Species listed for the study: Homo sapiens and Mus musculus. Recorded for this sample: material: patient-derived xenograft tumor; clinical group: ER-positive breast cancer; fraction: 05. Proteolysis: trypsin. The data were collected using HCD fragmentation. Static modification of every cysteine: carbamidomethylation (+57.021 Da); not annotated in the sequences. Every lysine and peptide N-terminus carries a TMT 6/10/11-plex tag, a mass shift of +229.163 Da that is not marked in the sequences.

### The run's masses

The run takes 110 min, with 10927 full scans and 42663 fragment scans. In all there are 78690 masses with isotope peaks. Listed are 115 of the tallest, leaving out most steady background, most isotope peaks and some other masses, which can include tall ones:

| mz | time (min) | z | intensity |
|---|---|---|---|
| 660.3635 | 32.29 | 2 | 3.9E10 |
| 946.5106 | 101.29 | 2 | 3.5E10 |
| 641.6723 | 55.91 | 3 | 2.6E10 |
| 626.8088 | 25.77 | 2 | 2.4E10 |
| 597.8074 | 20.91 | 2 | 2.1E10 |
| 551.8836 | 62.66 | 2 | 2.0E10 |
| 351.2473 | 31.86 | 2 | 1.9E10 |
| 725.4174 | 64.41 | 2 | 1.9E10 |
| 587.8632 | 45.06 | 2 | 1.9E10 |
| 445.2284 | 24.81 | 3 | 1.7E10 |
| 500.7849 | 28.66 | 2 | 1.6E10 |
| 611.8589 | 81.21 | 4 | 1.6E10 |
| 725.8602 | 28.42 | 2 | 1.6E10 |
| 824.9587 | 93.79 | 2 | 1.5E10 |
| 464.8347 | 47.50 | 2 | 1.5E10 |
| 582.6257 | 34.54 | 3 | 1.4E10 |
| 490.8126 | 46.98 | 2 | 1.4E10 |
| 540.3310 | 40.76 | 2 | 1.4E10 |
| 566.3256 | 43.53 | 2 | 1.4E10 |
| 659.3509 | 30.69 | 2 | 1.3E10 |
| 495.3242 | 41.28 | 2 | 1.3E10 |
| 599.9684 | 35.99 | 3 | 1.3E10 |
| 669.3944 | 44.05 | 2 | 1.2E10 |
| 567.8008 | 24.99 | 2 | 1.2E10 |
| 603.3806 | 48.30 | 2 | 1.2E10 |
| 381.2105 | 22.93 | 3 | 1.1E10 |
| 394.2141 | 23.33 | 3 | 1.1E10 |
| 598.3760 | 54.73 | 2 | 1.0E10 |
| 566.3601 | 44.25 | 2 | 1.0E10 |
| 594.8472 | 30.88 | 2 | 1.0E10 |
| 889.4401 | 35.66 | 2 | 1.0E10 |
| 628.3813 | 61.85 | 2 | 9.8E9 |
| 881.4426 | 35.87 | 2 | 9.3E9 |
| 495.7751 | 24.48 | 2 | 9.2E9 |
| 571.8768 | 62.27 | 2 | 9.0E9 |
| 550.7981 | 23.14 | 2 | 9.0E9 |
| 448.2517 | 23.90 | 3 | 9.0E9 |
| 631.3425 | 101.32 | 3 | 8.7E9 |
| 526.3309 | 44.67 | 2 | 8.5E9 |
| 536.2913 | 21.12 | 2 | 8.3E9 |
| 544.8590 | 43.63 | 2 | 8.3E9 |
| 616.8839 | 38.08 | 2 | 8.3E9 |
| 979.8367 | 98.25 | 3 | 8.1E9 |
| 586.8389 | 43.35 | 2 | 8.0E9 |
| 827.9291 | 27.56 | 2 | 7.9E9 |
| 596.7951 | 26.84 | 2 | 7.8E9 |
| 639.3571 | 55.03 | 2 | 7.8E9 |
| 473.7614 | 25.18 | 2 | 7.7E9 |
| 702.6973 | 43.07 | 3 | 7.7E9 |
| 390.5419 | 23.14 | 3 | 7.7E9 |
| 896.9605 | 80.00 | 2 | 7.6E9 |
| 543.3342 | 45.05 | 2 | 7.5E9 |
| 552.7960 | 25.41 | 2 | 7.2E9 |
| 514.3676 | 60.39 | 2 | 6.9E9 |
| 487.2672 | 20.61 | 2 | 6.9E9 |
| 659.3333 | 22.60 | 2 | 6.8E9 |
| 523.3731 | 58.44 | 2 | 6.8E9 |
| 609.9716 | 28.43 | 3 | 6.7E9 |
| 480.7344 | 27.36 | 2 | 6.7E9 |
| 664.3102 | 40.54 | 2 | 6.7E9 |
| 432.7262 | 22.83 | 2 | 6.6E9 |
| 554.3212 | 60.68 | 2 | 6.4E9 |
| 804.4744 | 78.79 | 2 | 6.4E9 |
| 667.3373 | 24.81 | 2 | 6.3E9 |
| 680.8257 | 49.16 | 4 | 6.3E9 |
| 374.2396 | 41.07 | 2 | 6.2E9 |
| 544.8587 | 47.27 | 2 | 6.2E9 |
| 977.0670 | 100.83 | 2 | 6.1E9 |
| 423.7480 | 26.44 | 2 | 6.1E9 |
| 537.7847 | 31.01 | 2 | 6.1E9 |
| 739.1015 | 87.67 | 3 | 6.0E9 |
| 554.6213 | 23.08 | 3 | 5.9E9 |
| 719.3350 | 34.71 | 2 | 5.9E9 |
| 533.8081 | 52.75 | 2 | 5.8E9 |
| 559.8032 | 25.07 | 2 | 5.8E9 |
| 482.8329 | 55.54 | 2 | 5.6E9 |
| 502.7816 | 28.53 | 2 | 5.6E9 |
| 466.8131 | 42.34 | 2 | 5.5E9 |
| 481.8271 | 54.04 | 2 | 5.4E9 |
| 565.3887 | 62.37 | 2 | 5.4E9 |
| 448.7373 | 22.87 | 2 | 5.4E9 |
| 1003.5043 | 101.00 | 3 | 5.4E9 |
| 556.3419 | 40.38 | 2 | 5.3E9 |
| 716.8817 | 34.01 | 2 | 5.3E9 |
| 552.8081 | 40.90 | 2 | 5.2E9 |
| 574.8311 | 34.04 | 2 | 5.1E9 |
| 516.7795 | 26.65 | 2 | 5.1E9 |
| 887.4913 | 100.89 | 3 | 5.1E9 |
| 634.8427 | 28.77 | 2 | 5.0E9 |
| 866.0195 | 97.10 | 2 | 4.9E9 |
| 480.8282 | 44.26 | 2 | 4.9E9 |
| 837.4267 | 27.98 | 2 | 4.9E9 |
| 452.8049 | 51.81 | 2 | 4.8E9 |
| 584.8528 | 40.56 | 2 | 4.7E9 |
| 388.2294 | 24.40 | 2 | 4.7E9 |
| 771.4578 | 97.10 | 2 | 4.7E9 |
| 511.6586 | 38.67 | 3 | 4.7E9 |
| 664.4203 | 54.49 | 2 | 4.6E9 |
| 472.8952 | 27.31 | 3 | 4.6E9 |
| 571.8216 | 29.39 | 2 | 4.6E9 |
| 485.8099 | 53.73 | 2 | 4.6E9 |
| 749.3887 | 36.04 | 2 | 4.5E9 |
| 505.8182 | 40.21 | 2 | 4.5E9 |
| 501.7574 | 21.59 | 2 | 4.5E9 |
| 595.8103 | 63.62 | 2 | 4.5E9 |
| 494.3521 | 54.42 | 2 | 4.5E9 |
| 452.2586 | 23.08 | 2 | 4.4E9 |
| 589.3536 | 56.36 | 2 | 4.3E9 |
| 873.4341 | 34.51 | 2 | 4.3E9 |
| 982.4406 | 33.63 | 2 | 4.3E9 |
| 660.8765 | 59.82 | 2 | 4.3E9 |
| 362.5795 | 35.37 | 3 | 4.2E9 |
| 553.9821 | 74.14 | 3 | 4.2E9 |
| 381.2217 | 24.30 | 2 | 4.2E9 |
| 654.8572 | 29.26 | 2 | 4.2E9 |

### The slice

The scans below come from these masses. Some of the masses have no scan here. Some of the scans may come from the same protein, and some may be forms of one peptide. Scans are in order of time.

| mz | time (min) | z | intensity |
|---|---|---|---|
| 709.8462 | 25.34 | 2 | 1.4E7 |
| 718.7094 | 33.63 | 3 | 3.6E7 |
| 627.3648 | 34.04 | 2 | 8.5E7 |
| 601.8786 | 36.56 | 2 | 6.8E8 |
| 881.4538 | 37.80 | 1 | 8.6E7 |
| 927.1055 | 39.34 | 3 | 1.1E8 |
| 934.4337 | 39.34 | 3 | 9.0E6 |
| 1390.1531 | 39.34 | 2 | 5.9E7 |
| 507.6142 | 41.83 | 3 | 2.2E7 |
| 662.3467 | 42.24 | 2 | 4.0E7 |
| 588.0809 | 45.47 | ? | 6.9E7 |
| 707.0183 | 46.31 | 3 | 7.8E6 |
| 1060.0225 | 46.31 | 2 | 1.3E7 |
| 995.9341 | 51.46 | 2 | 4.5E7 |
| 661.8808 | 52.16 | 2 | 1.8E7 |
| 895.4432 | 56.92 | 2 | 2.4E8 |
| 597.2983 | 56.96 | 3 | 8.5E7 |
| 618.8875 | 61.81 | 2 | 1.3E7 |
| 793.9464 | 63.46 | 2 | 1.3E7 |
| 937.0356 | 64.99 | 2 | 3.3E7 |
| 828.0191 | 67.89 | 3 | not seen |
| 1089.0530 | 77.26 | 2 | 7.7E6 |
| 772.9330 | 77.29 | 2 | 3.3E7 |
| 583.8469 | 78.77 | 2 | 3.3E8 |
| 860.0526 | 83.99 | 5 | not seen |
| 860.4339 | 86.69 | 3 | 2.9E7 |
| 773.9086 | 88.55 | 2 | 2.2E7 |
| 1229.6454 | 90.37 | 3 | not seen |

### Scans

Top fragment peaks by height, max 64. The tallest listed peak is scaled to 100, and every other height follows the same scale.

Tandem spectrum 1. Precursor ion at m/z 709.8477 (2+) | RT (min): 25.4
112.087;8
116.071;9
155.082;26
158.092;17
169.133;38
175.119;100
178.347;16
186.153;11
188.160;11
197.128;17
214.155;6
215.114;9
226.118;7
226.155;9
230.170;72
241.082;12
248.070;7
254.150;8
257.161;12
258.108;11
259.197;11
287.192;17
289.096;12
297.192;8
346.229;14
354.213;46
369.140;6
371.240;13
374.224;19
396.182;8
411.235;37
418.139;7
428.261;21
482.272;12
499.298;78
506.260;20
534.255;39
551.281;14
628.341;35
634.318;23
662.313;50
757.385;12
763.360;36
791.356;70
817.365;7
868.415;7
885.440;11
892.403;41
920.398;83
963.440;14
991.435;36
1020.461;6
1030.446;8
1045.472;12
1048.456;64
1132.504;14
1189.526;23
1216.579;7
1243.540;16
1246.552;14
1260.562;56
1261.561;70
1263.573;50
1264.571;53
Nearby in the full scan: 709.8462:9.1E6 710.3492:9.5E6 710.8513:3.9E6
Top hit: GSCQEEAGPVR
Match confidence: 0.99
From: Calpain-15 (CAPN15, O75808)
Fragment assignments: 112.087: imm. R-17, 155.082: int(GP), 158.092: y1-17, 169.133: int(PV-28), 175.119: y1, 197.128: int(PV), 226.118: int(AGP), 230.170: intact tag, 248.070: int(SC), 254.150: int(GPV), 257.161: y2-17, 258.108: int(QE), 259.197: a1, 287.192: b1, 289.096: int(CQ), 346.229: a2, 354.213: y3-17, 371.240: y3, 374.224: b2, 411.235: y4-17, 418.139: int(CQE), 428.261: y4, 482.272: y5-17, 499.298: y5, 506.260: a3, 534.255: b3, 628.341: y6, 634.318: a4, 662.313: b4, 757.385: y7, 763.360: a5, 791.356: b5, 868.415: y8-17, 885.440: y8, 892.403: a6, 920.398: b6, 963.440: a7, 991.435: b7, 1020.461: a8, 1030.446: b8-18, 1045.472: y9, 1048.456: b8, 1132.504: y10

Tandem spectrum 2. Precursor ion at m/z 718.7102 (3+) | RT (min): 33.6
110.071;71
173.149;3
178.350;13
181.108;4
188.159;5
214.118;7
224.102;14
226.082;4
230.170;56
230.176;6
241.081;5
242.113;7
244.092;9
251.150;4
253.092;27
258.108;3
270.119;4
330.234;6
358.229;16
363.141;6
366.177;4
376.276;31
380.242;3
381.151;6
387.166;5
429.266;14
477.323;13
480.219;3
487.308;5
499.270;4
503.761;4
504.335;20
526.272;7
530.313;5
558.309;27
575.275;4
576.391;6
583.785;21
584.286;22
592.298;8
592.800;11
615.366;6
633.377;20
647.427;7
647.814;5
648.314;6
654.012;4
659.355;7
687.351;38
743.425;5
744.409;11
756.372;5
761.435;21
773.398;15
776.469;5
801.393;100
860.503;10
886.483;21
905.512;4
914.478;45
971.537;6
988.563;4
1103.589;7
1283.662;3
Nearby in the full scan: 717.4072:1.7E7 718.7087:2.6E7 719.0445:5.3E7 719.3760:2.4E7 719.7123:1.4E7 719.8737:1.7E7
Top hit: QAEENLHDQVQEQK
Match confidence: 0.99
From: Early endosome antigen 1 (Eea1, Q8BL66, Mus musculus)
Fragment assignments: 110.071: imm. H, 226.082: int(EN-18), 230.170: intact tag, 244.092: int(EN), 251.150: int(LH), 253.092: int(HD), 258.108: int(QE), 330.234: a1, 358.229: b1, 366.177: int(LHD), 376.276: y1, 381.151: int(HDQ), 429.266: b2, 480.219: int(NLHD), 487.308: y2-17, 504.335: y2, 526.272: b7^2, 530.313: a3, 558.309: b3, 575.275: b8-17^2, 583.785: b8^2, 584.286: b8^2 iso1, 615.366: y3-18, 633.377: y3, 647.814: b9^2, 648.314: b9^2 iso1, 659.355: a4, 687.351: b4, 743.425: y4-18, 744.409: y4-17, 761.435: y4, 773.398: a5, 801.393: b5, 860.503: y5, 886.483: a6, 914.478: b6, 971.537: y6-17, 988.563: y6, 1103.589: y7

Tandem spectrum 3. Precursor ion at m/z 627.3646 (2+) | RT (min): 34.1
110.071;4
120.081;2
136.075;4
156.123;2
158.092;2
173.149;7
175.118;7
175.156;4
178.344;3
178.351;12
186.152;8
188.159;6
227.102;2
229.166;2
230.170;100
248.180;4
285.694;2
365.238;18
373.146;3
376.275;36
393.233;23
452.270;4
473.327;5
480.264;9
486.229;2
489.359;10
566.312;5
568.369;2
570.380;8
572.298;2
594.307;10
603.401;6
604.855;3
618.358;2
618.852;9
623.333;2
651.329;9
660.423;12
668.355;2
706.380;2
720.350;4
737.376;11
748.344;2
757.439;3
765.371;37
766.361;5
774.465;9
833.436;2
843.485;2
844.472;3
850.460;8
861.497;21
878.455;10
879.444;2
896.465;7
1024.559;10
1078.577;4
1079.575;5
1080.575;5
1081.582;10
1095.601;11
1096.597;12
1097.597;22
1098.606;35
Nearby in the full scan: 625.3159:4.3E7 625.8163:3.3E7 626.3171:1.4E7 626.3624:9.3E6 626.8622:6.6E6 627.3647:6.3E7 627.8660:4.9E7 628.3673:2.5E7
Top hit: YSNGNIK
Match confidence: 0.99
From: Glucocorticoid receptor (NR3C1, P04150)
Fragment assignments: 136.075: imm. Y, 230.170: intact tag, 365.238: a1, 373.146: int(SNGN), 376.275: y1, 393.233: b1, 452.270: a2, 480.264: b2, 489.359: y2, 566.312: a3, 594.307: b3, 603.401: y3, 618.358: prec-18^2, 618.852: prec-17^2, 623.333: a4, 651.329: b4, 660.423: y4, 737.376: a5, 748.344: b5-17, 757.439: y5-17, 765.371: b5, 774.465: y5, 843.485: y6-18, 844.472: y6-17, 850.460: a6, 861.497: y6, 878.455: b6

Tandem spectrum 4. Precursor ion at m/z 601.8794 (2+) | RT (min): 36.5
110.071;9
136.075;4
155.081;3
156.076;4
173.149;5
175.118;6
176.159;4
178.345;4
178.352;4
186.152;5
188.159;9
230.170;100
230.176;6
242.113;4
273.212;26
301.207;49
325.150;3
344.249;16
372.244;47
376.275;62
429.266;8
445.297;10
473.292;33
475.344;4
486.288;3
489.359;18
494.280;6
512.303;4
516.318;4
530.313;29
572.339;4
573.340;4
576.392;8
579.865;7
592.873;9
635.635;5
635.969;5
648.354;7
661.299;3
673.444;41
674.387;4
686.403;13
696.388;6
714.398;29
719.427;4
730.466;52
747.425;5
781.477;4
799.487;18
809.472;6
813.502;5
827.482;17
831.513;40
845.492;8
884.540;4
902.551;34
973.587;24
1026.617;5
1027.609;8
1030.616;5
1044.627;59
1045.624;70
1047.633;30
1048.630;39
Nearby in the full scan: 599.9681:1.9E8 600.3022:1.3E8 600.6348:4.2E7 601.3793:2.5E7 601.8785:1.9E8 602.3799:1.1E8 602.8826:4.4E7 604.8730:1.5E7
Top hit: AANLDLK
Match confidence: 0.90
From: Transmembrane channel-like protein 1 (TMC1, Q8TDI8)
Fragment assignments: 230.170: intact tag, 273.212: a1, 301.207: b1, 344.249: a2, 372.244: b2, 376.275: y1, 486.288: b3, 489.359: y2, 592.873: prec-18^2, 686.403: a5, 696.388: b5-18, 714.398: b5, 799.487: a6, 809.472: b6-18, 813.502: y5-18, 827.482: b6, 831.513: y5, 884.540: y6-18, 902.551: y6

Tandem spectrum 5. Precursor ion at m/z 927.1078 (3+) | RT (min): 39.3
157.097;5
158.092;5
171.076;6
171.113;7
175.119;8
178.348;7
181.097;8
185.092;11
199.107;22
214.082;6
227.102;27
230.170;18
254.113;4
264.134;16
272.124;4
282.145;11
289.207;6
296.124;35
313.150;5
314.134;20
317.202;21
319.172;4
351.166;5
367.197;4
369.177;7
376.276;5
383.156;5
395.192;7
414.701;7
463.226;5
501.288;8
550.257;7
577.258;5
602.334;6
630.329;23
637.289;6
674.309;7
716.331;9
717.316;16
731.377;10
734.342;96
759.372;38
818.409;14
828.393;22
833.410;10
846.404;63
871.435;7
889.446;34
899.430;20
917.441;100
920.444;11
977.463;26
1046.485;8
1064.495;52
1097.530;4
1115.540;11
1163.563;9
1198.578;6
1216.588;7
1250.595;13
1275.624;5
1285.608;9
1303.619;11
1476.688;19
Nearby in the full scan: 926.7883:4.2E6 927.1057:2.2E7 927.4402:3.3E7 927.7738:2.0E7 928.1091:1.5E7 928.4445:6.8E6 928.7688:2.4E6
Top hit: SPSEESAPTTSPESVSGSVPSSGSSGR
Match confidence: 0.99
From: UV excision repair protein RAD23 homolog A (RAD23A, P54725)
Fragment assignments: 157.097: int(PS-28), 158.092: y1-17, 171.113: int(PT-28), 175.119: y1, 181.097: int(PT-18), 185.092: int(PS), 199.107: int(PT), 227.102: int(PE), 230.170: intact tag, 254.113: int(PSS-18), 272.124: int(PSS), 289.207: a1, 296.124: int(PSE-18), 314.134: int(PSE), 317.202: b1, 319.172: y3, 463.226: y5, 501.288: b3, 550.257: y6, 602.334: a4, 630.329: b4, 637.289: y7, 716.331: y8-18, 717.316: y8-17, 731.377: a5, 734.342: y8, 759.372: b5, 818.409: a6, 828.393: b6-18, 833.410: y9, 846.404: b6, 889.446: a7, 899.430: b7-18, 917.441: b7, 920.444: y10, 977.463: y11, 1046.485: y12-18, 1064.495: y12, 1097.530: b9-18, 1115.540: b9, 1163.563: y13, 1198.578: b10-18, 1216.588: b10, 1250.595: y14, 1275.624: a11, 1285.608: b11-18, 1303.619: b11, 1476.688: y16

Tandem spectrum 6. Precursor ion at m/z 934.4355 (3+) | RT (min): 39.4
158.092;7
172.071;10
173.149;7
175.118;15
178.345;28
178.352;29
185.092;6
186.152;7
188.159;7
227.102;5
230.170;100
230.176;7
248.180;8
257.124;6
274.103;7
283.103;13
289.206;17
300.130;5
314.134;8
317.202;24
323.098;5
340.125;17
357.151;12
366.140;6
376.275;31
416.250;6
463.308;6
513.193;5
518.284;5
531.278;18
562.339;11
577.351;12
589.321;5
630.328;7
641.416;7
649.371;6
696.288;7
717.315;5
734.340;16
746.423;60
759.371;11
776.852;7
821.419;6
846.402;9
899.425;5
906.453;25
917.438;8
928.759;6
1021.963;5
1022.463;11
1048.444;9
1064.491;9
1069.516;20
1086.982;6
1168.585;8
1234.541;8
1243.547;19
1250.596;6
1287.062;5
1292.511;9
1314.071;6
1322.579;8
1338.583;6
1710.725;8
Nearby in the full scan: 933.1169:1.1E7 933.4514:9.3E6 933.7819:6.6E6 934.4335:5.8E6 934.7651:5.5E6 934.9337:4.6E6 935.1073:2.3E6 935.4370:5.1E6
Top hit: SPSEESAPTTSPESVSGSVPSSGSSGR, carrying a sodium ion in place of a proton (+21.982 Da) at an undetermined site
Match confidence: 0.40
From: UV excision repair protein RAD23 homolog A (RAD23A, P54725), if the peptide is right
Fragment assignments: 158.092: y1-17, 175.118: y1, 230.170: intact tag, 289.206: a1, 317.202: b1, 630.328: b4, 717.315: y8-17, 734.340: y8, 759.371: b5, 846.402: b6, 899.425: b7-18, 917.438: b7, 928.759: prec-17^3, 1021.963: y22^2, 1022.463: y22^2 iso1, 1064.491: y12, 1234.541: y26-17^2, 1250.596: y14

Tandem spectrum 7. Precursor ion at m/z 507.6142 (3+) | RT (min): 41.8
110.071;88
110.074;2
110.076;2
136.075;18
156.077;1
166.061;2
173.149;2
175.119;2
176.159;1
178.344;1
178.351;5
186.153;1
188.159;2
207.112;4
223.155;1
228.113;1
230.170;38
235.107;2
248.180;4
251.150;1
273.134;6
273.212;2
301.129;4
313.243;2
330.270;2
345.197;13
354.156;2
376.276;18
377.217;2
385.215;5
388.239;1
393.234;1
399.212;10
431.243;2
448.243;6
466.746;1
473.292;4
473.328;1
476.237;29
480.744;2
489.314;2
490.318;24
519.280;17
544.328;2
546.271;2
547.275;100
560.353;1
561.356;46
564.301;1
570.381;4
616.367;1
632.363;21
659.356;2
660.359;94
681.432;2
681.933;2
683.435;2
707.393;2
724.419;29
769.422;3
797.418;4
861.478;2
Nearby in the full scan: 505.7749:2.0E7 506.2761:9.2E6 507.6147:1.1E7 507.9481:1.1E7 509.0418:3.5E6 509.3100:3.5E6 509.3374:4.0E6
Top hit: DMALHYANK
Match confidence: 0.99
From: T-complex protein 1 subunit theta (CCT8, P50990)
Fragment assignments: 110.071: imm. H, 136.075: imm. Y, 207.112: int(YA-28), 223.155: int(LH-28), 230.170: intact tag, 235.107: int(YA), 251.150: int(LH), 273.134: int(HY-28), 301.129: int(HY), 345.197: b1, 376.276: y1, 399.212: b5^2, 431.243: y5^2, 448.243: a2, 473.292: y2-17, 476.237: b2, 480.744: b6^2, 490.318: y2, 519.280: a3, 544.328: y3-17, 547.275: b3, 561.356: y3, 632.363: a4, 660.359: b4, 707.393: y4-17, 724.419: y4, 769.422: a5, 797.418: b5, 861.478: y5

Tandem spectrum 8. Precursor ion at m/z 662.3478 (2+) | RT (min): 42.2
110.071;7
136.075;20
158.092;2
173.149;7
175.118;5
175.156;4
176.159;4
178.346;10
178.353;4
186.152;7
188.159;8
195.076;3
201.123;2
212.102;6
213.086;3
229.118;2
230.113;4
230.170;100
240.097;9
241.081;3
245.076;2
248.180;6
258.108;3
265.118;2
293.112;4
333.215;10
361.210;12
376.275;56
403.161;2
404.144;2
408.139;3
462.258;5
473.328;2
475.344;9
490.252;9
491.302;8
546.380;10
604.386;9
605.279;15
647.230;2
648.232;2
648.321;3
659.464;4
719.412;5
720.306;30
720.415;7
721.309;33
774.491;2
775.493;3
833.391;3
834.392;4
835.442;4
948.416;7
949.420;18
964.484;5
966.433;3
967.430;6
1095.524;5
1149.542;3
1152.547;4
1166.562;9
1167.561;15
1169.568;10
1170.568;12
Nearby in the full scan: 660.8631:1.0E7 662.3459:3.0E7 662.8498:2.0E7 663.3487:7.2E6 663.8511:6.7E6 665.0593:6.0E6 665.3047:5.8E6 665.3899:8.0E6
Top hit: MEDDIDK
Match confidence: 0.99
From: Polycomb protein EED (EED, O75530)
Fragment assignments: 230.170: intact tag, 333.215: a1, 361.210: b1, 376.275: y1, 462.258: a2, 490.252: b2, 491.302: y2, 604.386: y3, 605.279: b3, 719.412: y4, 720.306: b4, 833.391: b5, 948.416: b6

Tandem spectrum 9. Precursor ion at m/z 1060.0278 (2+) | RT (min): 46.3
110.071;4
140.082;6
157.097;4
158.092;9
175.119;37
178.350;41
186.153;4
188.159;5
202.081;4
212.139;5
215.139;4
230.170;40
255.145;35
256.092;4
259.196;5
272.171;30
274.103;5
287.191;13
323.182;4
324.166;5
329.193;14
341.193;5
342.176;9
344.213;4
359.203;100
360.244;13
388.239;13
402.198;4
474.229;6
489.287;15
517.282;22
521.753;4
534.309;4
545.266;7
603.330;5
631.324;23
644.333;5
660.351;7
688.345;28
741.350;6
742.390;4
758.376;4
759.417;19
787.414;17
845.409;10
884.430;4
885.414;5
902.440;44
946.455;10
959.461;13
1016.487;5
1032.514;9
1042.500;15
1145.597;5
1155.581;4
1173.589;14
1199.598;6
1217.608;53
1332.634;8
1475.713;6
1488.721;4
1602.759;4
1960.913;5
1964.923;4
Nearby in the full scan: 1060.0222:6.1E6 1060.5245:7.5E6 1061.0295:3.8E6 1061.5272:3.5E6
Top hit: GTENGVN(deam)GTLTSNVADSPR
Match confidence: 0.99
From: Translocating chain-associated membrane protein 1 (TRAM1, Q15629)
Fragment assignments: 157.097: int(GV), 158.092: y1-17, 175.119: y1, 202.081: int(SN), 215.139: int(TL), 230.170: intact tag, 255.145: y2-17, 256.092: int(N(deam)GT-18), 259.196: a1, 272.171: y2, 274.103: int(N(deam)GT), 287.191: b1, 341.193: y3-18, 342.176: y3-17, 359.203: y3, 360.244: a2, 388.239: b2, 402.198: int(TSNV), 474.229: y4, 489.287: a3, 517.282: b3, 545.266: y5, 603.330: a4, 631.324: b4, 644.333: y6, 660.351: a5, 688.345: b5, 741.350: y7-17, 758.376: y7, 759.417: a6, 787.414: b6, 845.409: y8, 884.430: b7-18, 885.414: b7-17, 902.440: b7, 946.455: y9, 959.461: b8, 1042.500: b9-18, 1145.597: a10, 1155.581: b10-18, 1173.589: b10, 1199.598: y12-18, 1217.608: y12, 1332.634: y13, 1475.713: b13, 1488.721: y15, 1602.759: y16

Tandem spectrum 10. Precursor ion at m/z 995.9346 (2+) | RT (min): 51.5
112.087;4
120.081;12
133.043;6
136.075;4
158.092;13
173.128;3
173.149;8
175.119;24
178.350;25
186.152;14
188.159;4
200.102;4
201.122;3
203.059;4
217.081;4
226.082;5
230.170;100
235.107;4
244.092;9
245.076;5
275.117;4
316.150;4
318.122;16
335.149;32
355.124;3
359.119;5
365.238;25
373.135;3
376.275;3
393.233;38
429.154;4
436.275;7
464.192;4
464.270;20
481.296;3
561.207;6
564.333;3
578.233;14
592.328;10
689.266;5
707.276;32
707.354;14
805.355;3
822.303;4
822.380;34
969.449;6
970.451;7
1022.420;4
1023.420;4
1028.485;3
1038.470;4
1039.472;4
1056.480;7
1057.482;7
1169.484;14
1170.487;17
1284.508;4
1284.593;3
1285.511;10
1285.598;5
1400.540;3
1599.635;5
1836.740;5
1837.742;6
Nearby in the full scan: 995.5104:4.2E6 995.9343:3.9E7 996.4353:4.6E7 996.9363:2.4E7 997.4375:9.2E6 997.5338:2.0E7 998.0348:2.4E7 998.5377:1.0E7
Top hit: YAQDDFSLDENECR
Match confidence: 0.99
From: Neuronal migration protein doublecortin (DCX, O43602)
Fragment assignments: 112.087: imm. R-17, 120.081: imm. F, 133.043: imm. C(cam), 136.075: imm. Y, 158.092: y1-17, 173.128: int(SL-28), 175.119: y1, 200.102: int(AQ), 201.122: int(SL), 217.081: int(DE-28), 230.170: intact tag, 235.107: int(FS), 244.092: int(QD), 245.076: int(DE), 316.150: int(SLD), 318.122: y2-17, 335.149: y2, 355.124: int(ENE-18), 359.119: int(QDD), 365.238: a1, 373.135: int(ENE), 393.233: b1, 436.275: a2, 464.192: y3, 464.270: b2, 561.207: y4-17, 564.333: a3, 578.233: y4, 592.328: b3, 689.266: y5-18, 707.276: y5, 707.354: b4, 805.355: b5-17, 822.303: y6, 822.380: b5, 969.449: b6, 1022.420: y8, 1023.420: y8 iso1, 1028.485: a7, 1038.470: b7-18, 1039.472: b7-18 iso1, 1056.480: b7, 1057.482: b7 iso1, 1169.484: y9, 1170.487: y9 iso1, 1284.508: y10, 1284.593: b9

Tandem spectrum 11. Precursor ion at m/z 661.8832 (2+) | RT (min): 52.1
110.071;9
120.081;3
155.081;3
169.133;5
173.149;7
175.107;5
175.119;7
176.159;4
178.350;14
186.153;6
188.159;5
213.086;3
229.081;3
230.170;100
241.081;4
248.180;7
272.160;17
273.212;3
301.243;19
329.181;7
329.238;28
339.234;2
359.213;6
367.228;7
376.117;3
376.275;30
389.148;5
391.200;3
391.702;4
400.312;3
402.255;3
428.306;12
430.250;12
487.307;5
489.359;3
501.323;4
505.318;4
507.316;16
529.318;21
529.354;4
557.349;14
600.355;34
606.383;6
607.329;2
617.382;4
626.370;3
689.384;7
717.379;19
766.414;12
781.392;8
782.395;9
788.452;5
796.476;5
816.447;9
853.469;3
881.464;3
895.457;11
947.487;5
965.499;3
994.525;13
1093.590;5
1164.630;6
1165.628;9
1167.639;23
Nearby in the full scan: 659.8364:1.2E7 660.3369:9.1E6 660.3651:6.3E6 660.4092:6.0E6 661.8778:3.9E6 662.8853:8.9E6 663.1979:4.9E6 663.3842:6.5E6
Top hit: VVECVMK
Match confidence: 0.99
From: Fatty acid-binding protein, adipocyte (Fabp4, P04117, Mus musculus)
Fragment assignments: 230.170: intact tag, 301.243: a1, 329.238: b1, 376.275: y1, 389.148: int(VEC), 400.312: a2, 428.306: b2, 507.316: y2, 529.354: a3, 557.349: b3, 606.383: y3, 689.384: a4, 717.379: b4, 766.414: y4, 788.452: a5, 816.447: b5, 895.457: y5, 947.487: b6, 994.525: y6

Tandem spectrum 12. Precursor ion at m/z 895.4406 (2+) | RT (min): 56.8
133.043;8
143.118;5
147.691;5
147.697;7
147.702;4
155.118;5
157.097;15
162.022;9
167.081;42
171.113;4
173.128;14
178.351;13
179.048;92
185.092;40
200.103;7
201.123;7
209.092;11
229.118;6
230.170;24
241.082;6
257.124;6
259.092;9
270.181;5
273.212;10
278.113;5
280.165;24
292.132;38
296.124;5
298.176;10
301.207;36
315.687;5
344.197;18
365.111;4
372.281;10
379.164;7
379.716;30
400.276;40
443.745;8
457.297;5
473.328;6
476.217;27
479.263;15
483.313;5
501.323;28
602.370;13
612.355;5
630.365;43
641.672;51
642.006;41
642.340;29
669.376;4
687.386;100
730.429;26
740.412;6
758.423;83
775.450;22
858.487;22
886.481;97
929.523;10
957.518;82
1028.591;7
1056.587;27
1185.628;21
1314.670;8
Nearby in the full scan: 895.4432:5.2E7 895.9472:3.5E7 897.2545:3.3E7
Top hit: AVTEGAQAVEEPSIC
Match confidence: 0.99
From: NADH-ubiquinone oxidoreductase 75 kDa subunit, mitochondrial (NDUFS1, P28331)
Fragment assignments: 133.043: imm. C(cam), 143.118: int(AV-28), 157.097: int(PS-28), 167.081: int(PS-18), 171.113: int(AV), 173.128: int(VT-28), 179.048: y1, 185.092: int(PS), 200.103: int(AQ), 201.123: int(VT), 229.118: int(VE), 230.170: intact tag, 241.082: int(EE-18), 257.124: int(GAQ), 259.092: int(EE), 273.212: a1, 280.165: int(PSI-18), 292.132: y2, 298.176: int(PSI), 301.207: b1, 372.281: a2, 379.164: y3, 400.276: b2, 473.328: a3, 476.217: y4, 483.313: b3-18, 501.323: b3, 602.370: a4, 612.355: b4-18, 630.365: b4, 669.376: b5-18, 687.386: b5, 730.429: a6, 740.412: b6-18, 758.423: b6, 858.487: a7, 886.481: b7, 929.523: a8, 957.518: b8, 1028.591: a9, 1056.587: b9, 1185.628: b10, 1314.670: b11

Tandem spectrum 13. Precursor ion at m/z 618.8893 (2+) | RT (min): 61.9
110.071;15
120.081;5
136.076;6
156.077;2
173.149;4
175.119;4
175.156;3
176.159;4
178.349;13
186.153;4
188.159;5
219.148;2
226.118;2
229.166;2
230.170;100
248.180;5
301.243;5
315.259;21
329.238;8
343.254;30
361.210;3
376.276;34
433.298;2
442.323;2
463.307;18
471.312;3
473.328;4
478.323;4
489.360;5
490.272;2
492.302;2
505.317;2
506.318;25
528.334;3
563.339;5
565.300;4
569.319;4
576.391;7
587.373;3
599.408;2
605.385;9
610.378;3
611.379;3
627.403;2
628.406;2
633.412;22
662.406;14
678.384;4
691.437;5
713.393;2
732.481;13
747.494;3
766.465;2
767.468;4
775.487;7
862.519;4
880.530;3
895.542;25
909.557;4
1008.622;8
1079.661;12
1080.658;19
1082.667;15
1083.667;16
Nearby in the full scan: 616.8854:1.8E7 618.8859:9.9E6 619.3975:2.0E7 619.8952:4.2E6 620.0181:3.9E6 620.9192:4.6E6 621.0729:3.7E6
Top hit: LQGVFSK
Match confidence: 0.98
From: KAT8 regulatory NSL complex subunit 1 (KANSL1, Q7Z3B3)
Fragment assignments: 120.081: imm. F, 230.170: intact tag, 315.259: a1, 343.254: b1, 376.276: y1, 463.307: y2, 471.312: b2, 528.334: b3, 599.408: a4, 610.378: y3, 627.403: b4, 691.437: y4-18, 766.465: y5
Likely co-fragmented peptide: VYAVLSK/2 at m/z 619.40, with 492.302: b2, 563.339: b3, 576.391: y3, 662.406: b4, 775.487: b5, 862.519: b6, 909.557: y6

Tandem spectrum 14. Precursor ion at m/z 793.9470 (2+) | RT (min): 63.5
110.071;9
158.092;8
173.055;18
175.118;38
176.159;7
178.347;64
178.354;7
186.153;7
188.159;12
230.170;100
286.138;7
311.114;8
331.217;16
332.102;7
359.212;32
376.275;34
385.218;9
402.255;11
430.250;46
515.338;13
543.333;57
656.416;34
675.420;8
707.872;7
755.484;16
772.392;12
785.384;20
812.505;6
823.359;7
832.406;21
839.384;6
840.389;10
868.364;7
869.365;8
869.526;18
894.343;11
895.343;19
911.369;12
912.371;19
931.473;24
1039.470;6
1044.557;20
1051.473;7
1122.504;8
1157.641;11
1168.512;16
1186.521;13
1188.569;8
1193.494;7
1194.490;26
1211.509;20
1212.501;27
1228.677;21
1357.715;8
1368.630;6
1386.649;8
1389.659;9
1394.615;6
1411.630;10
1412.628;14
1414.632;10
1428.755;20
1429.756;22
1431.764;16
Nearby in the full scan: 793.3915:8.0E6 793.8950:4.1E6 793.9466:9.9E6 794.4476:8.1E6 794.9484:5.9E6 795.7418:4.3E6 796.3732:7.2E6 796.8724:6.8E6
Top hit: EALIVGGVGCNLR
Match confidence: 0.99
From: tRNA N6-adenosine threonylcarbamoyltransferase (Osgep, Q8BWU5, Mus musculus)
Fragment assignments: 158.092: y1-17, 175.118: y1, 230.170: intact tag, 331.217: a1, 332.102: int(GCN), 359.212: b1, 385.218: y3-17, 402.255: a2, 430.250: b2, 515.338: a3, 543.333: b3, 656.416: b4, 755.484: b5, 812.505: b6, 832.406: y8, 869.526: b7, 931.473: y9, 1044.557: y10, 1157.641: y11, 1228.677: y12

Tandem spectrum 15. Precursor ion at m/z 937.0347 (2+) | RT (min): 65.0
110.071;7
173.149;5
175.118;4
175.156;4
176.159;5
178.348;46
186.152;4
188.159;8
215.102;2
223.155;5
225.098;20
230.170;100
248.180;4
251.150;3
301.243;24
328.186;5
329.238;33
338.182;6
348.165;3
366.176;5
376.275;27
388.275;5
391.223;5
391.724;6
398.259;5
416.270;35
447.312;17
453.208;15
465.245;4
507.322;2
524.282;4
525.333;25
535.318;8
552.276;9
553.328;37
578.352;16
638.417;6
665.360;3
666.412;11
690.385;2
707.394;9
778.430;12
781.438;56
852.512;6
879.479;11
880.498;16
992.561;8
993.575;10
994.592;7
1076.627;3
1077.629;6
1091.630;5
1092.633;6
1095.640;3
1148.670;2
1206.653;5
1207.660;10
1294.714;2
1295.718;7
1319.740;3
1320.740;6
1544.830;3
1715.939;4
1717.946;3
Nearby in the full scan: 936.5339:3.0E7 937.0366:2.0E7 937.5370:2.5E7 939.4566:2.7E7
Top hit: VSHIDVITAEMAK picked at isotope +1
Match confidence: 0.99
From: Structural maintenance of chromosomes protein 3 (SMC3, Q9UQE7)
Fragment assignments: 110.071: imm. H, 215.102: int(DV), 223.155: int(HI-28), 225.098: int(SH), 230.170: intact tag, 251.150: int(HI), 301.243: a1, 328.186: int(IDV), 329.238: b1, 338.182: int(SHI), 366.176: int(HID), 376.275: y1, 388.275: a2, 398.259: b2-18, 416.270: b2, 447.312: y2, 453.208: int(SHID), 465.245: int(HIDV), 525.333: a3, 535.318: b3-18, 553.328: b3, 578.352: y3, 638.417: a4, 666.412: b4, 707.394: y4, 778.430: y5, 781.438: b5, 852.512: a6, 879.479: y6, 880.498: b6, 992.561: y7, 1076.627: b8-18, 1077.629: b8-18 iso1, 1091.630: y8, 1092.633: y8 iso1, 1206.653: y9, 1207.660: y9 iso1, 1294.714: b10, 1295.718: b10 iso1, 1319.740: y10, 1320.740: y10 iso1

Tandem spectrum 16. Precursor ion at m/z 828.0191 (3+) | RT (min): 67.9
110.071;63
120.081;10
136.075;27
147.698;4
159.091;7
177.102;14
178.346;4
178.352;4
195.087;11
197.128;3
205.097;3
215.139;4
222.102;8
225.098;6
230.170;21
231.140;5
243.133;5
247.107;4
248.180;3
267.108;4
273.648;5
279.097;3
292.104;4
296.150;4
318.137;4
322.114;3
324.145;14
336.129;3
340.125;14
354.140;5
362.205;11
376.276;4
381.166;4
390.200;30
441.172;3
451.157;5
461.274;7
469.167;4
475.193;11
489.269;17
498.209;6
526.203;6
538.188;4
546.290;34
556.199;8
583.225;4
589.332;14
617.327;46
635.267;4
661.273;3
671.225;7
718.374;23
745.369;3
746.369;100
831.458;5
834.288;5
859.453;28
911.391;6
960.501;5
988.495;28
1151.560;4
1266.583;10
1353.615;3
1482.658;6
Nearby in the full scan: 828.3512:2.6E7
Top hit: CVGAELEYDSEHSDWHGFD
Match confidence: 0.99
From: Adipose-secreted signaling protein (ADISSP, Q9GZN8)
Fragment assignments: 110.071: imm. H, 120.081: imm. F, 136.075: imm. Y, 159.091: imm. W, 177.102: int(GF-28), 195.087: int(HG), 205.097: int(GF), 215.139: int(EL-28), 225.098: int(HS), 230.170: intact tag, 243.133: int(EL), 267.108: int(EH), 279.097: int(YD), 296.150: int(WH-28), 322.114: int(HSD-18), 324.145: int(WH), 336.129: int(SEH-18), 340.125: int(HSD), 354.140: int(SEH), 362.205: a1, 381.166: int(WHG), 390.200: b1, 441.172: int(SEHS), 461.274: a2, 469.167: int(DSEH), 475.193: y4, 489.269: b2, 526.203: int(HSDW), 546.290: b3, 589.332: a4, 617.327: b4, 661.273: y5, 718.374: a5, 746.369: b5, 831.458: a6, 859.453: b6, 911.391: b14^2, 960.501: a7, 988.495: b7, 1151.560: b8, 1266.583: b9, 1353.615: b10, 1482.658: b11

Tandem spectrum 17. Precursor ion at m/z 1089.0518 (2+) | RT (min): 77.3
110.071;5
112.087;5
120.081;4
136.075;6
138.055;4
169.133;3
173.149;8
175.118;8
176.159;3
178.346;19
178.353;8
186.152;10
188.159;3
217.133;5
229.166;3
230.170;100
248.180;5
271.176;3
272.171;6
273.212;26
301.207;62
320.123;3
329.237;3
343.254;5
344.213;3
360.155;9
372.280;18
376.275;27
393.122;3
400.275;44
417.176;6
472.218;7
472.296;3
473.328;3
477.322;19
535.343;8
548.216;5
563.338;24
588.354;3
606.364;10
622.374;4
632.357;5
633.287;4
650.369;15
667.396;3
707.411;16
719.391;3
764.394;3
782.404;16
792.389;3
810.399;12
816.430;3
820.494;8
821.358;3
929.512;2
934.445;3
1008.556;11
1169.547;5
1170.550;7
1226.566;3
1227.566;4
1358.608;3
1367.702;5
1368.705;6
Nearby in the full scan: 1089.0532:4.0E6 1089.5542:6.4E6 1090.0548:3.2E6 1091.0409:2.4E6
Top hit: AVYSCPFDGMITETK
Match confidence: 0.99
From: T-complex protein 1 subunit theta (CCT8, P50990)
Fragment assignments: 120.081: imm. F, 136.075: imm. Y, 230.170: intact tag, 273.212: a1, 301.207: b1, 320.123: int(FDG), 360.155: int(PFD), 372.280: a2, 376.275: y1, 400.275: b2, 417.176: int(PFDG), 477.322: y2, 535.343: a3, 548.216: int(PFDGM), 563.338: b3, 588.354: y3-18, 606.364: y3, 622.374: a4, 632.357: b4-18, 650.369: b4, 707.411: y4, 782.404: a5, 792.389: b5-18, 810.399: b5, 820.494: y5, 1008.556: y7, 1169.547: b8, 1170.550: b8 iso1, 1226.566: b9, 1227.566: b9 iso1, 1367.702: y10, 1368.705: y10 iso1

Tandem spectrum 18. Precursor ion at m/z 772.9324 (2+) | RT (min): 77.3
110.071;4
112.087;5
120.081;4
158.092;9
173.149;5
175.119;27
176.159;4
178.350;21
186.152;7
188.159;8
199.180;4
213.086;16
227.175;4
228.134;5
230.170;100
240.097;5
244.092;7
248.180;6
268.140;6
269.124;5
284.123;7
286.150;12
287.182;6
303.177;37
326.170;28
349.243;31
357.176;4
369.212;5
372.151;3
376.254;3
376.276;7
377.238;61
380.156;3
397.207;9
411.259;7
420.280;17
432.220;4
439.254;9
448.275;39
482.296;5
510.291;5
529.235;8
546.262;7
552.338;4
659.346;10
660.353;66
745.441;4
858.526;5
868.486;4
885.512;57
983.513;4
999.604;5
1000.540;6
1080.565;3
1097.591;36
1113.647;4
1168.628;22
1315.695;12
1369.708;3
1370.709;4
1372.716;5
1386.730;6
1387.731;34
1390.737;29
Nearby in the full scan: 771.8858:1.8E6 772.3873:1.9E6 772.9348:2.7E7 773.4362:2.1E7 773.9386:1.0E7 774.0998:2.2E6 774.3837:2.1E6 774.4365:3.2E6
Top hit: FAPDLILNEQR
Match confidence: 0.90
Alternative assignments: FAPDLIINEQR, 0.05
Leucine and isoleucine cannot be told apart here.
From: Glucocorticoid receptor (NR3C1, P04150) (or a close relative)
Fragment assignments, taking the likeliest candidate: 112.087: imm. R-17, 120.081: imm. F, 158.092: y1-17, 175.119: y1, 199.180: int(LI-28), 213.086: int(PD), 227.175: int(LI), 228.134: int(LN), 230.170: intact tag, 244.092: int(NE), 284.123: int(APD), 286.150: y2-17, 303.177: y2, 326.170: int(PDL), 349.243: a1, 357.176: int(LNE), 372.151: int(NEQ), 377.238: b1, 397.207: int(APDL), 420.280: a2, 432.220: y3, 439.254: int(PDLI), 448.275: b2, 529.235: y4-17, 546.262: y4, 552.338: int(PDLIL), 659.346: y5, 660.353: b4, 868.486: y7-17, 885.512: y7, 983.513: y8-17, 999.604: b7, 1000.540: y8, 1080.565: y9-17, 1097.591: y9, 1113.647: b8, 1168.628: y10

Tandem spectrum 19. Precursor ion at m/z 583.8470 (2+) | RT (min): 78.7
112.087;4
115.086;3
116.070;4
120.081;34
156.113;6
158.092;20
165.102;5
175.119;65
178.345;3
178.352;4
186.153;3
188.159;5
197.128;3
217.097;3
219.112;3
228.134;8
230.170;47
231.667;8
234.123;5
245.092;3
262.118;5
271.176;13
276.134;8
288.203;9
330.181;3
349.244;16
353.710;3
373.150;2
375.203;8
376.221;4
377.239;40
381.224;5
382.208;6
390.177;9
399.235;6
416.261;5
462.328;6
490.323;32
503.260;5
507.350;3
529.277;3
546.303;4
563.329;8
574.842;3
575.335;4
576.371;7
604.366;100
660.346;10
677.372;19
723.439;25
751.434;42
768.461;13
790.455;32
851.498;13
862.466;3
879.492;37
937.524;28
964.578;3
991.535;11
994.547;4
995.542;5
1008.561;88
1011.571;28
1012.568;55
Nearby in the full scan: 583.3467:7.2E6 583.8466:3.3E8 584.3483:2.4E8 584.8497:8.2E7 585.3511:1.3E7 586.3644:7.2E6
Top hit: FINFQLR
Match confidence: 0.99
From: Translocating chain-associated membrane protein 1 (TRAM1, Q15629)
Fragment assignments: 112.087: imm. R-17, 120.081: imm. F, 158.092: y1-17, 175.119: y1, 228.134: int(IN), 230.170: intact tag, 234.123: int(NF-28), 262.118: int(NF), 271.176: y2-17, 276.134: int(FQ), 288.203: y2, 349.244: a1, 375.203: int(INF), 377.239: b1, 390.177: int(NFQ), 399.235: y3-17, 416.261: y3, 462.328: a2, 490.323: b2, 503.260: int(INFQ), 546.303: y4-17, 563.329: y4, 574.842: prec-18^2, 575.335: prec-17^2, 576.371: a3, 604.366: b3, 660.346: y5-17, 677.372: y5, 723.439: a4, 751.434: b4, 790.455: y6, 851.498: a5, 862.466: b5-17, 879.492: b5

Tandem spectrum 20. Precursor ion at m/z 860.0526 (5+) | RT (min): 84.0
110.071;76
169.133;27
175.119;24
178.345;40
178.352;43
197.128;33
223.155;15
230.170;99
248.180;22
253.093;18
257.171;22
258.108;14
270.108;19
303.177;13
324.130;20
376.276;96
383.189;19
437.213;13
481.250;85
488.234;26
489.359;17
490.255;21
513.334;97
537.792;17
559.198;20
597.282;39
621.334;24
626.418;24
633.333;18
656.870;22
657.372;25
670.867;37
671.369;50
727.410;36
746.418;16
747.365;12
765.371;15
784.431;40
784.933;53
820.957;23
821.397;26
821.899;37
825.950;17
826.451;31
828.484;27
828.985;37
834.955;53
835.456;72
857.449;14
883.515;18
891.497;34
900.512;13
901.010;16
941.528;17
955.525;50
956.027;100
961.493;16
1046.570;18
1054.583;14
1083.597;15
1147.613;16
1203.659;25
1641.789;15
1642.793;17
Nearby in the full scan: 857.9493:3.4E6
Top hit: SCGALRPVNGVINTLQPVLADHIPGDSSDAEEQLHK
Match confidence: 0.90
From: KAT8 regulatory NSL complex subunit 1 (KANSL1, Q7Z3B3)
Fragment assignments: 110.071: imm. H, 230.170: intact tag, 257.171: y2^2, 270.108: int(PGD), 324.130: int(ADH), 376.276: y1, 383.189: int(IPGD), 437.213: int(LADH), 513.334: y2, 559.198: int(PGDSSD), 621.334: b10^2, 626.418: y3, 633.333: int(PVLADH), 670.867: b11^2, 671.369: b11^2 iso1, 727.410: b12^2, 784.431: b13^2, 784.933: b13^2 iso1, 821.397: y13^2, 821.899: y13^2 iso1, 825.950: b14-18^2, 826.451: b14-18^2 iso1, 834.955: b14^2, 835.456: b14^2 iso1, 857.449: b6-17, 883.515: y5, 891.497: b15^2, 955.525: b16^2, 956.027: b16^2 iso1, 1083.597: y7, 1641.789: y13, 1642.793: y13 iso1

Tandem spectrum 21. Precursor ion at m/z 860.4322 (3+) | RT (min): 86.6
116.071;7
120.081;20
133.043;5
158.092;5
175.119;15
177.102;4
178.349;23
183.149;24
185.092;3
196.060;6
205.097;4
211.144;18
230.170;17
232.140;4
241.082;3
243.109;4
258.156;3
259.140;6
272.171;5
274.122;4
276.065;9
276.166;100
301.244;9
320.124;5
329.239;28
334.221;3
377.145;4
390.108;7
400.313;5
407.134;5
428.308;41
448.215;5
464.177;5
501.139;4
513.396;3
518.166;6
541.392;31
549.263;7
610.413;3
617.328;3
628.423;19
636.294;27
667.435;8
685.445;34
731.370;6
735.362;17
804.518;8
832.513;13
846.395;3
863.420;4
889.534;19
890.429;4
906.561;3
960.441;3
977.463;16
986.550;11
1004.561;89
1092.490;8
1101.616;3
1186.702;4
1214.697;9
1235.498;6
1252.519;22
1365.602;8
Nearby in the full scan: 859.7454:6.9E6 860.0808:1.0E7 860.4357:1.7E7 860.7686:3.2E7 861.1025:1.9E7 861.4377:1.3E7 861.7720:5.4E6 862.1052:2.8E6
Top hit: VVISGFGDPLICDNQVSTGDTR
Match confidence: 0.99
From: Agrin (AGRN, O00468)
Fragment assignments: 120.081: imm. F, 133.043: imm. C(cam), 158.092: y1-17, 175.119: y1, 177.102: int(GF-28), 183.149: int(PL-28), 205.097: int(GF), 211.144: int(PL), 230.170: intact tag, 243.109: int(NQ), 258.156: y2-18, 259.140: y2-17, 274.122: int(IC), 276.065: int(CD), 276.166: y2, 301.244: a1, 320.124: int(FGD), 329.239: b1, 377.145: int(GFGD), 390.108: int(CDN), 400.313: a2, 428.308: b2, 448.215: y4, 513.396: a3, 518.166: int(CDNQ), 541.392: b3, 549.263: y5, 610.413: b4-18, 628.423: b4, 636.294: y6, 667.435: b5-18, 685.445: b5, 735.362: y7, 804.518: a6, 832.513: b6, 846.395: y8-17, 863.420: y8, 889.534: b7, 960.441: y9-17, 977.463: y9, 986.550: b8-18, 1004.561: b8, 1092.490: y10, 1101.616: b9, 1186.702: a10, 1214.697: b10, 1235.498: y11-17, 1252.519: y11, 1365.602: y12

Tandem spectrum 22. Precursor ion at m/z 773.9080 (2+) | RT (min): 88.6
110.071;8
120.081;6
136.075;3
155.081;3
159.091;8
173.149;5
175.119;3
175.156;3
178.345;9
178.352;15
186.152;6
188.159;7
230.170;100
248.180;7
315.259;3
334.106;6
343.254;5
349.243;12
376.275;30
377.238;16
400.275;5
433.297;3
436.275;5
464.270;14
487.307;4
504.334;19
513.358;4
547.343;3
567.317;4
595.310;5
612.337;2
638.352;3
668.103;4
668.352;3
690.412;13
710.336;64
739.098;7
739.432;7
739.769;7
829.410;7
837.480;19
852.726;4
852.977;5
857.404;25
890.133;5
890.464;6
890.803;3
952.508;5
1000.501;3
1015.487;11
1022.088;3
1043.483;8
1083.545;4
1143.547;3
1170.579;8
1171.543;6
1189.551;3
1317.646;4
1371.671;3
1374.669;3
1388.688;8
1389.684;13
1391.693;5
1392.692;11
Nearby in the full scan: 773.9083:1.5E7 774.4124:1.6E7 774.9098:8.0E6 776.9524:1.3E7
Top hit: FSMDFWQK
Match confidence: 0.99
From: Polycomb protein EED (EED, O75530)
Fragment assignments: 120.081: imm. F, 159.091: imm. W, 230.170: intact tag, 334.106: int(SMD), 349.243: a1, 376.275: y1, 377.238: b1, 436.275: a2, 464.270: b2, 487.307: y2-17, 504.334: y2, 567.317: a3, 595.310: b3, 690.412: y3, 710.336: b4, 829.410: a5, 837.480: y4, 857.404: b5, 952.508: y5, 1015.487: a6, 1043.483: b6, 1083.545: y6, 1143.547: a7, 1170.579: y7, 1171.543: b7

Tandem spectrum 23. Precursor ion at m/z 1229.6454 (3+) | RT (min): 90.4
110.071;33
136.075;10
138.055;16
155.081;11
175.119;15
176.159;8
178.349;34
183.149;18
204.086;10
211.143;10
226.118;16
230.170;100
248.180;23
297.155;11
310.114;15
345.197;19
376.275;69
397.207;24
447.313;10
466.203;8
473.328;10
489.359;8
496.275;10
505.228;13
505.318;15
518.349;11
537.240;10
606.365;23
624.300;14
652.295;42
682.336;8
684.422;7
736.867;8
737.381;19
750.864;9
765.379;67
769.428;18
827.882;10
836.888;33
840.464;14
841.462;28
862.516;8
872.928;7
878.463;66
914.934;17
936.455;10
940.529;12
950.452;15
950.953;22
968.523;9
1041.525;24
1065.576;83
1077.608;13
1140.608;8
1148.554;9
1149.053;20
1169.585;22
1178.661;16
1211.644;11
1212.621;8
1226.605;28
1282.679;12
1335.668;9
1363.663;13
Top hit: DCFIIYQGHHGDVGAPIADVILPGAAYTEK picked at isotope +1
Match confidence: 0.99
From: NADH-ubiquinone oxidoreductase 75 kDa subunit, mitochondrial (NDUFS1, P28331)
Fragment assignments: 110.071: imm. H, 136.075: imm. Y, 155.081: int(PG), 183.149: int(PI-28), 211.143: int(PI), 226.118: int(GAP), 230.170: intact tag, 297.155: int(PGAA), 310.114: int(HGD), 345.197: b1, 376.275: y1, 397.207: int(PIAD), 496.275: int(PIADV), 505.228: b2, 505.318: y2, 606.365: y3, 624.300: a3, 652.295: b3, 682.336: b9^2, 737.381: a4, 750.864: b10^2, 765.379: b4, 769.428: y4, 827.882: b12-18^2, 836.888: b12^2, 840.464: y5, 841.462: y5 iso1, 878.463: b5, 914.934: b14^2, 950.452: b15^2, 950.953: b15^2 iso1, 968.523: y7, 1041.525: b6, 1065.576: y8, 1148.554: b19^2, 1149.053: b19^2 iso1, 1169.585: b7, 1178.661: y9, 1226.605: b8, 1335.668: a9, 1363.663: b9

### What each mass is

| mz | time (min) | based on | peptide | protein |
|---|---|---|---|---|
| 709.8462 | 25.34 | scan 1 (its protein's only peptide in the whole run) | GSCQEEAGPVR | CAPN15 (rests on one peptide) |
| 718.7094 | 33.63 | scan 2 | QAEENLHDQVQEQK | Eea1 |
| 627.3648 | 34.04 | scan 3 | YSNGNIK | NR3C1 |
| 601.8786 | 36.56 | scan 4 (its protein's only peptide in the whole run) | AANLDLK | TMC1 (rests on one peptide) |
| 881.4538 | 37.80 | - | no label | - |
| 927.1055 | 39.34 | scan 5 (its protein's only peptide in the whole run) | SPSEESAPTTSPESVSGSVPSSGSSGR | RAD23A (rests on one peptide) |
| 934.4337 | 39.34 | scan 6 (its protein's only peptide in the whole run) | SPSEESAPTTSPESVSGSVPSSGSSGR, carrying a sodium ion in place of a proton (+21.982 Da) at an undetermined site (only a guess) | RAD23A, if the peptide is right (rests on one peptide) |
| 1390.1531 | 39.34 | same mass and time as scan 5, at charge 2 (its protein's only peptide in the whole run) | SPSEESAPTTSPESVSGSVPSSGSSGR | RAD23A (rests on one peptide) |
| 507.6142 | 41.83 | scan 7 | DMALHYANK | CCT8 |
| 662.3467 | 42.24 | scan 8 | MEDDIDK | EED |
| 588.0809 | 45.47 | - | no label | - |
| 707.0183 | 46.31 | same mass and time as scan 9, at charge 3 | GTENGVN(deam)GTLTSNVADSPR | TRAM1 |
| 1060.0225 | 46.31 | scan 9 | GTENGVN(deam)GTLTSNVADSPR | TRAM1 |
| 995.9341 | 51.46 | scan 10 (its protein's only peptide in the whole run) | YAQDDFSLDENECR | DCX (rests on one peptide) |
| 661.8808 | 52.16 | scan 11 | VVECVMK | Fabp4 |
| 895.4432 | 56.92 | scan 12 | AVTEGAQAVEEPSIC | NDUFS1 |
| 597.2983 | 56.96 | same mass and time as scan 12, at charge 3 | AVTEGAQAVEEPSIC | NDUFS1 |
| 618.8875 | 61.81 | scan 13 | LQGVFSK | KANSL1 |
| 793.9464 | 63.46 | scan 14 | EALIVGGVGCNLR | Osgep |
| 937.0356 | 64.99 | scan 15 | VSHIDVITAEMAK picked at isotope +1 | SMC3 |
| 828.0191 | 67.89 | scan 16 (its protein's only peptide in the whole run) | CVGAELEYDSEHSDWHGFD | ADISSP (rests on one peptide) |
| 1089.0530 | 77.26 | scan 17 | AVYSCPFDGMITETK | CCT8 |
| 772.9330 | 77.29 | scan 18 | FAPDLILNEQR | NR3C1 (or a close relative) |
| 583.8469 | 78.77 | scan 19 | FINFQLR | TRAM1 |
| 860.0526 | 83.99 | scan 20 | SCGALRPVNGVINTLQPVLADHIPGDSSDAEEQLHK | KANSL1 |
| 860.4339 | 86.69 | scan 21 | VVISGFGDPLICDNQVSTGDTR | AGRN |
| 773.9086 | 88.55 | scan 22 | FSMDFWQK | EED |
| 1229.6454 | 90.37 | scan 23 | DCFIIYQGHHGDVGAPIADVILPGAAYTEK picked at isotope +1 | NDUFS1 |

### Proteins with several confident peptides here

- Scans 3 and 18: 2 peptides of Glucocorticoid receptor (NR3C1, P04150). These scans cover residues 623-633 and 764-770 of its 777 residues. 1 of the peptides could also come from a close relative.
- Scans 7 and 17: 2 peptides of T-complex protein 1 subunit theta (CCT8, P50990). These scans cover residues 240-254 and 299-307 of its 548 residues.
- Scans 8 and 22: 2 peptides of Polycomb protein EED (EED, O75530). These scans cover residues 336-342 and 368-375 of its 441 residues.
- Scans 9 and 19: 2 peptides of Translocating chain-associated membrane protein 1 (TRAM1, Q15629). These scans cover residues 315-321 and 349-367 of its 374 residues.
- Scans 12 and 23: 2 peptides of NADH-ubiquinone oxidoreductase 75 kDa subunit, mitochondrial (NDUFS1, P28331). These scans cover residues 563-592 and 713-727 of its 727 residues.
- Scans 13 and 20: 2 peptides of KAT8 regulatory NSL complex subunit 1 (KANSL1, Q7Z3B3). These scans cover residues 98-104 and 538-573 of its 1105 residues.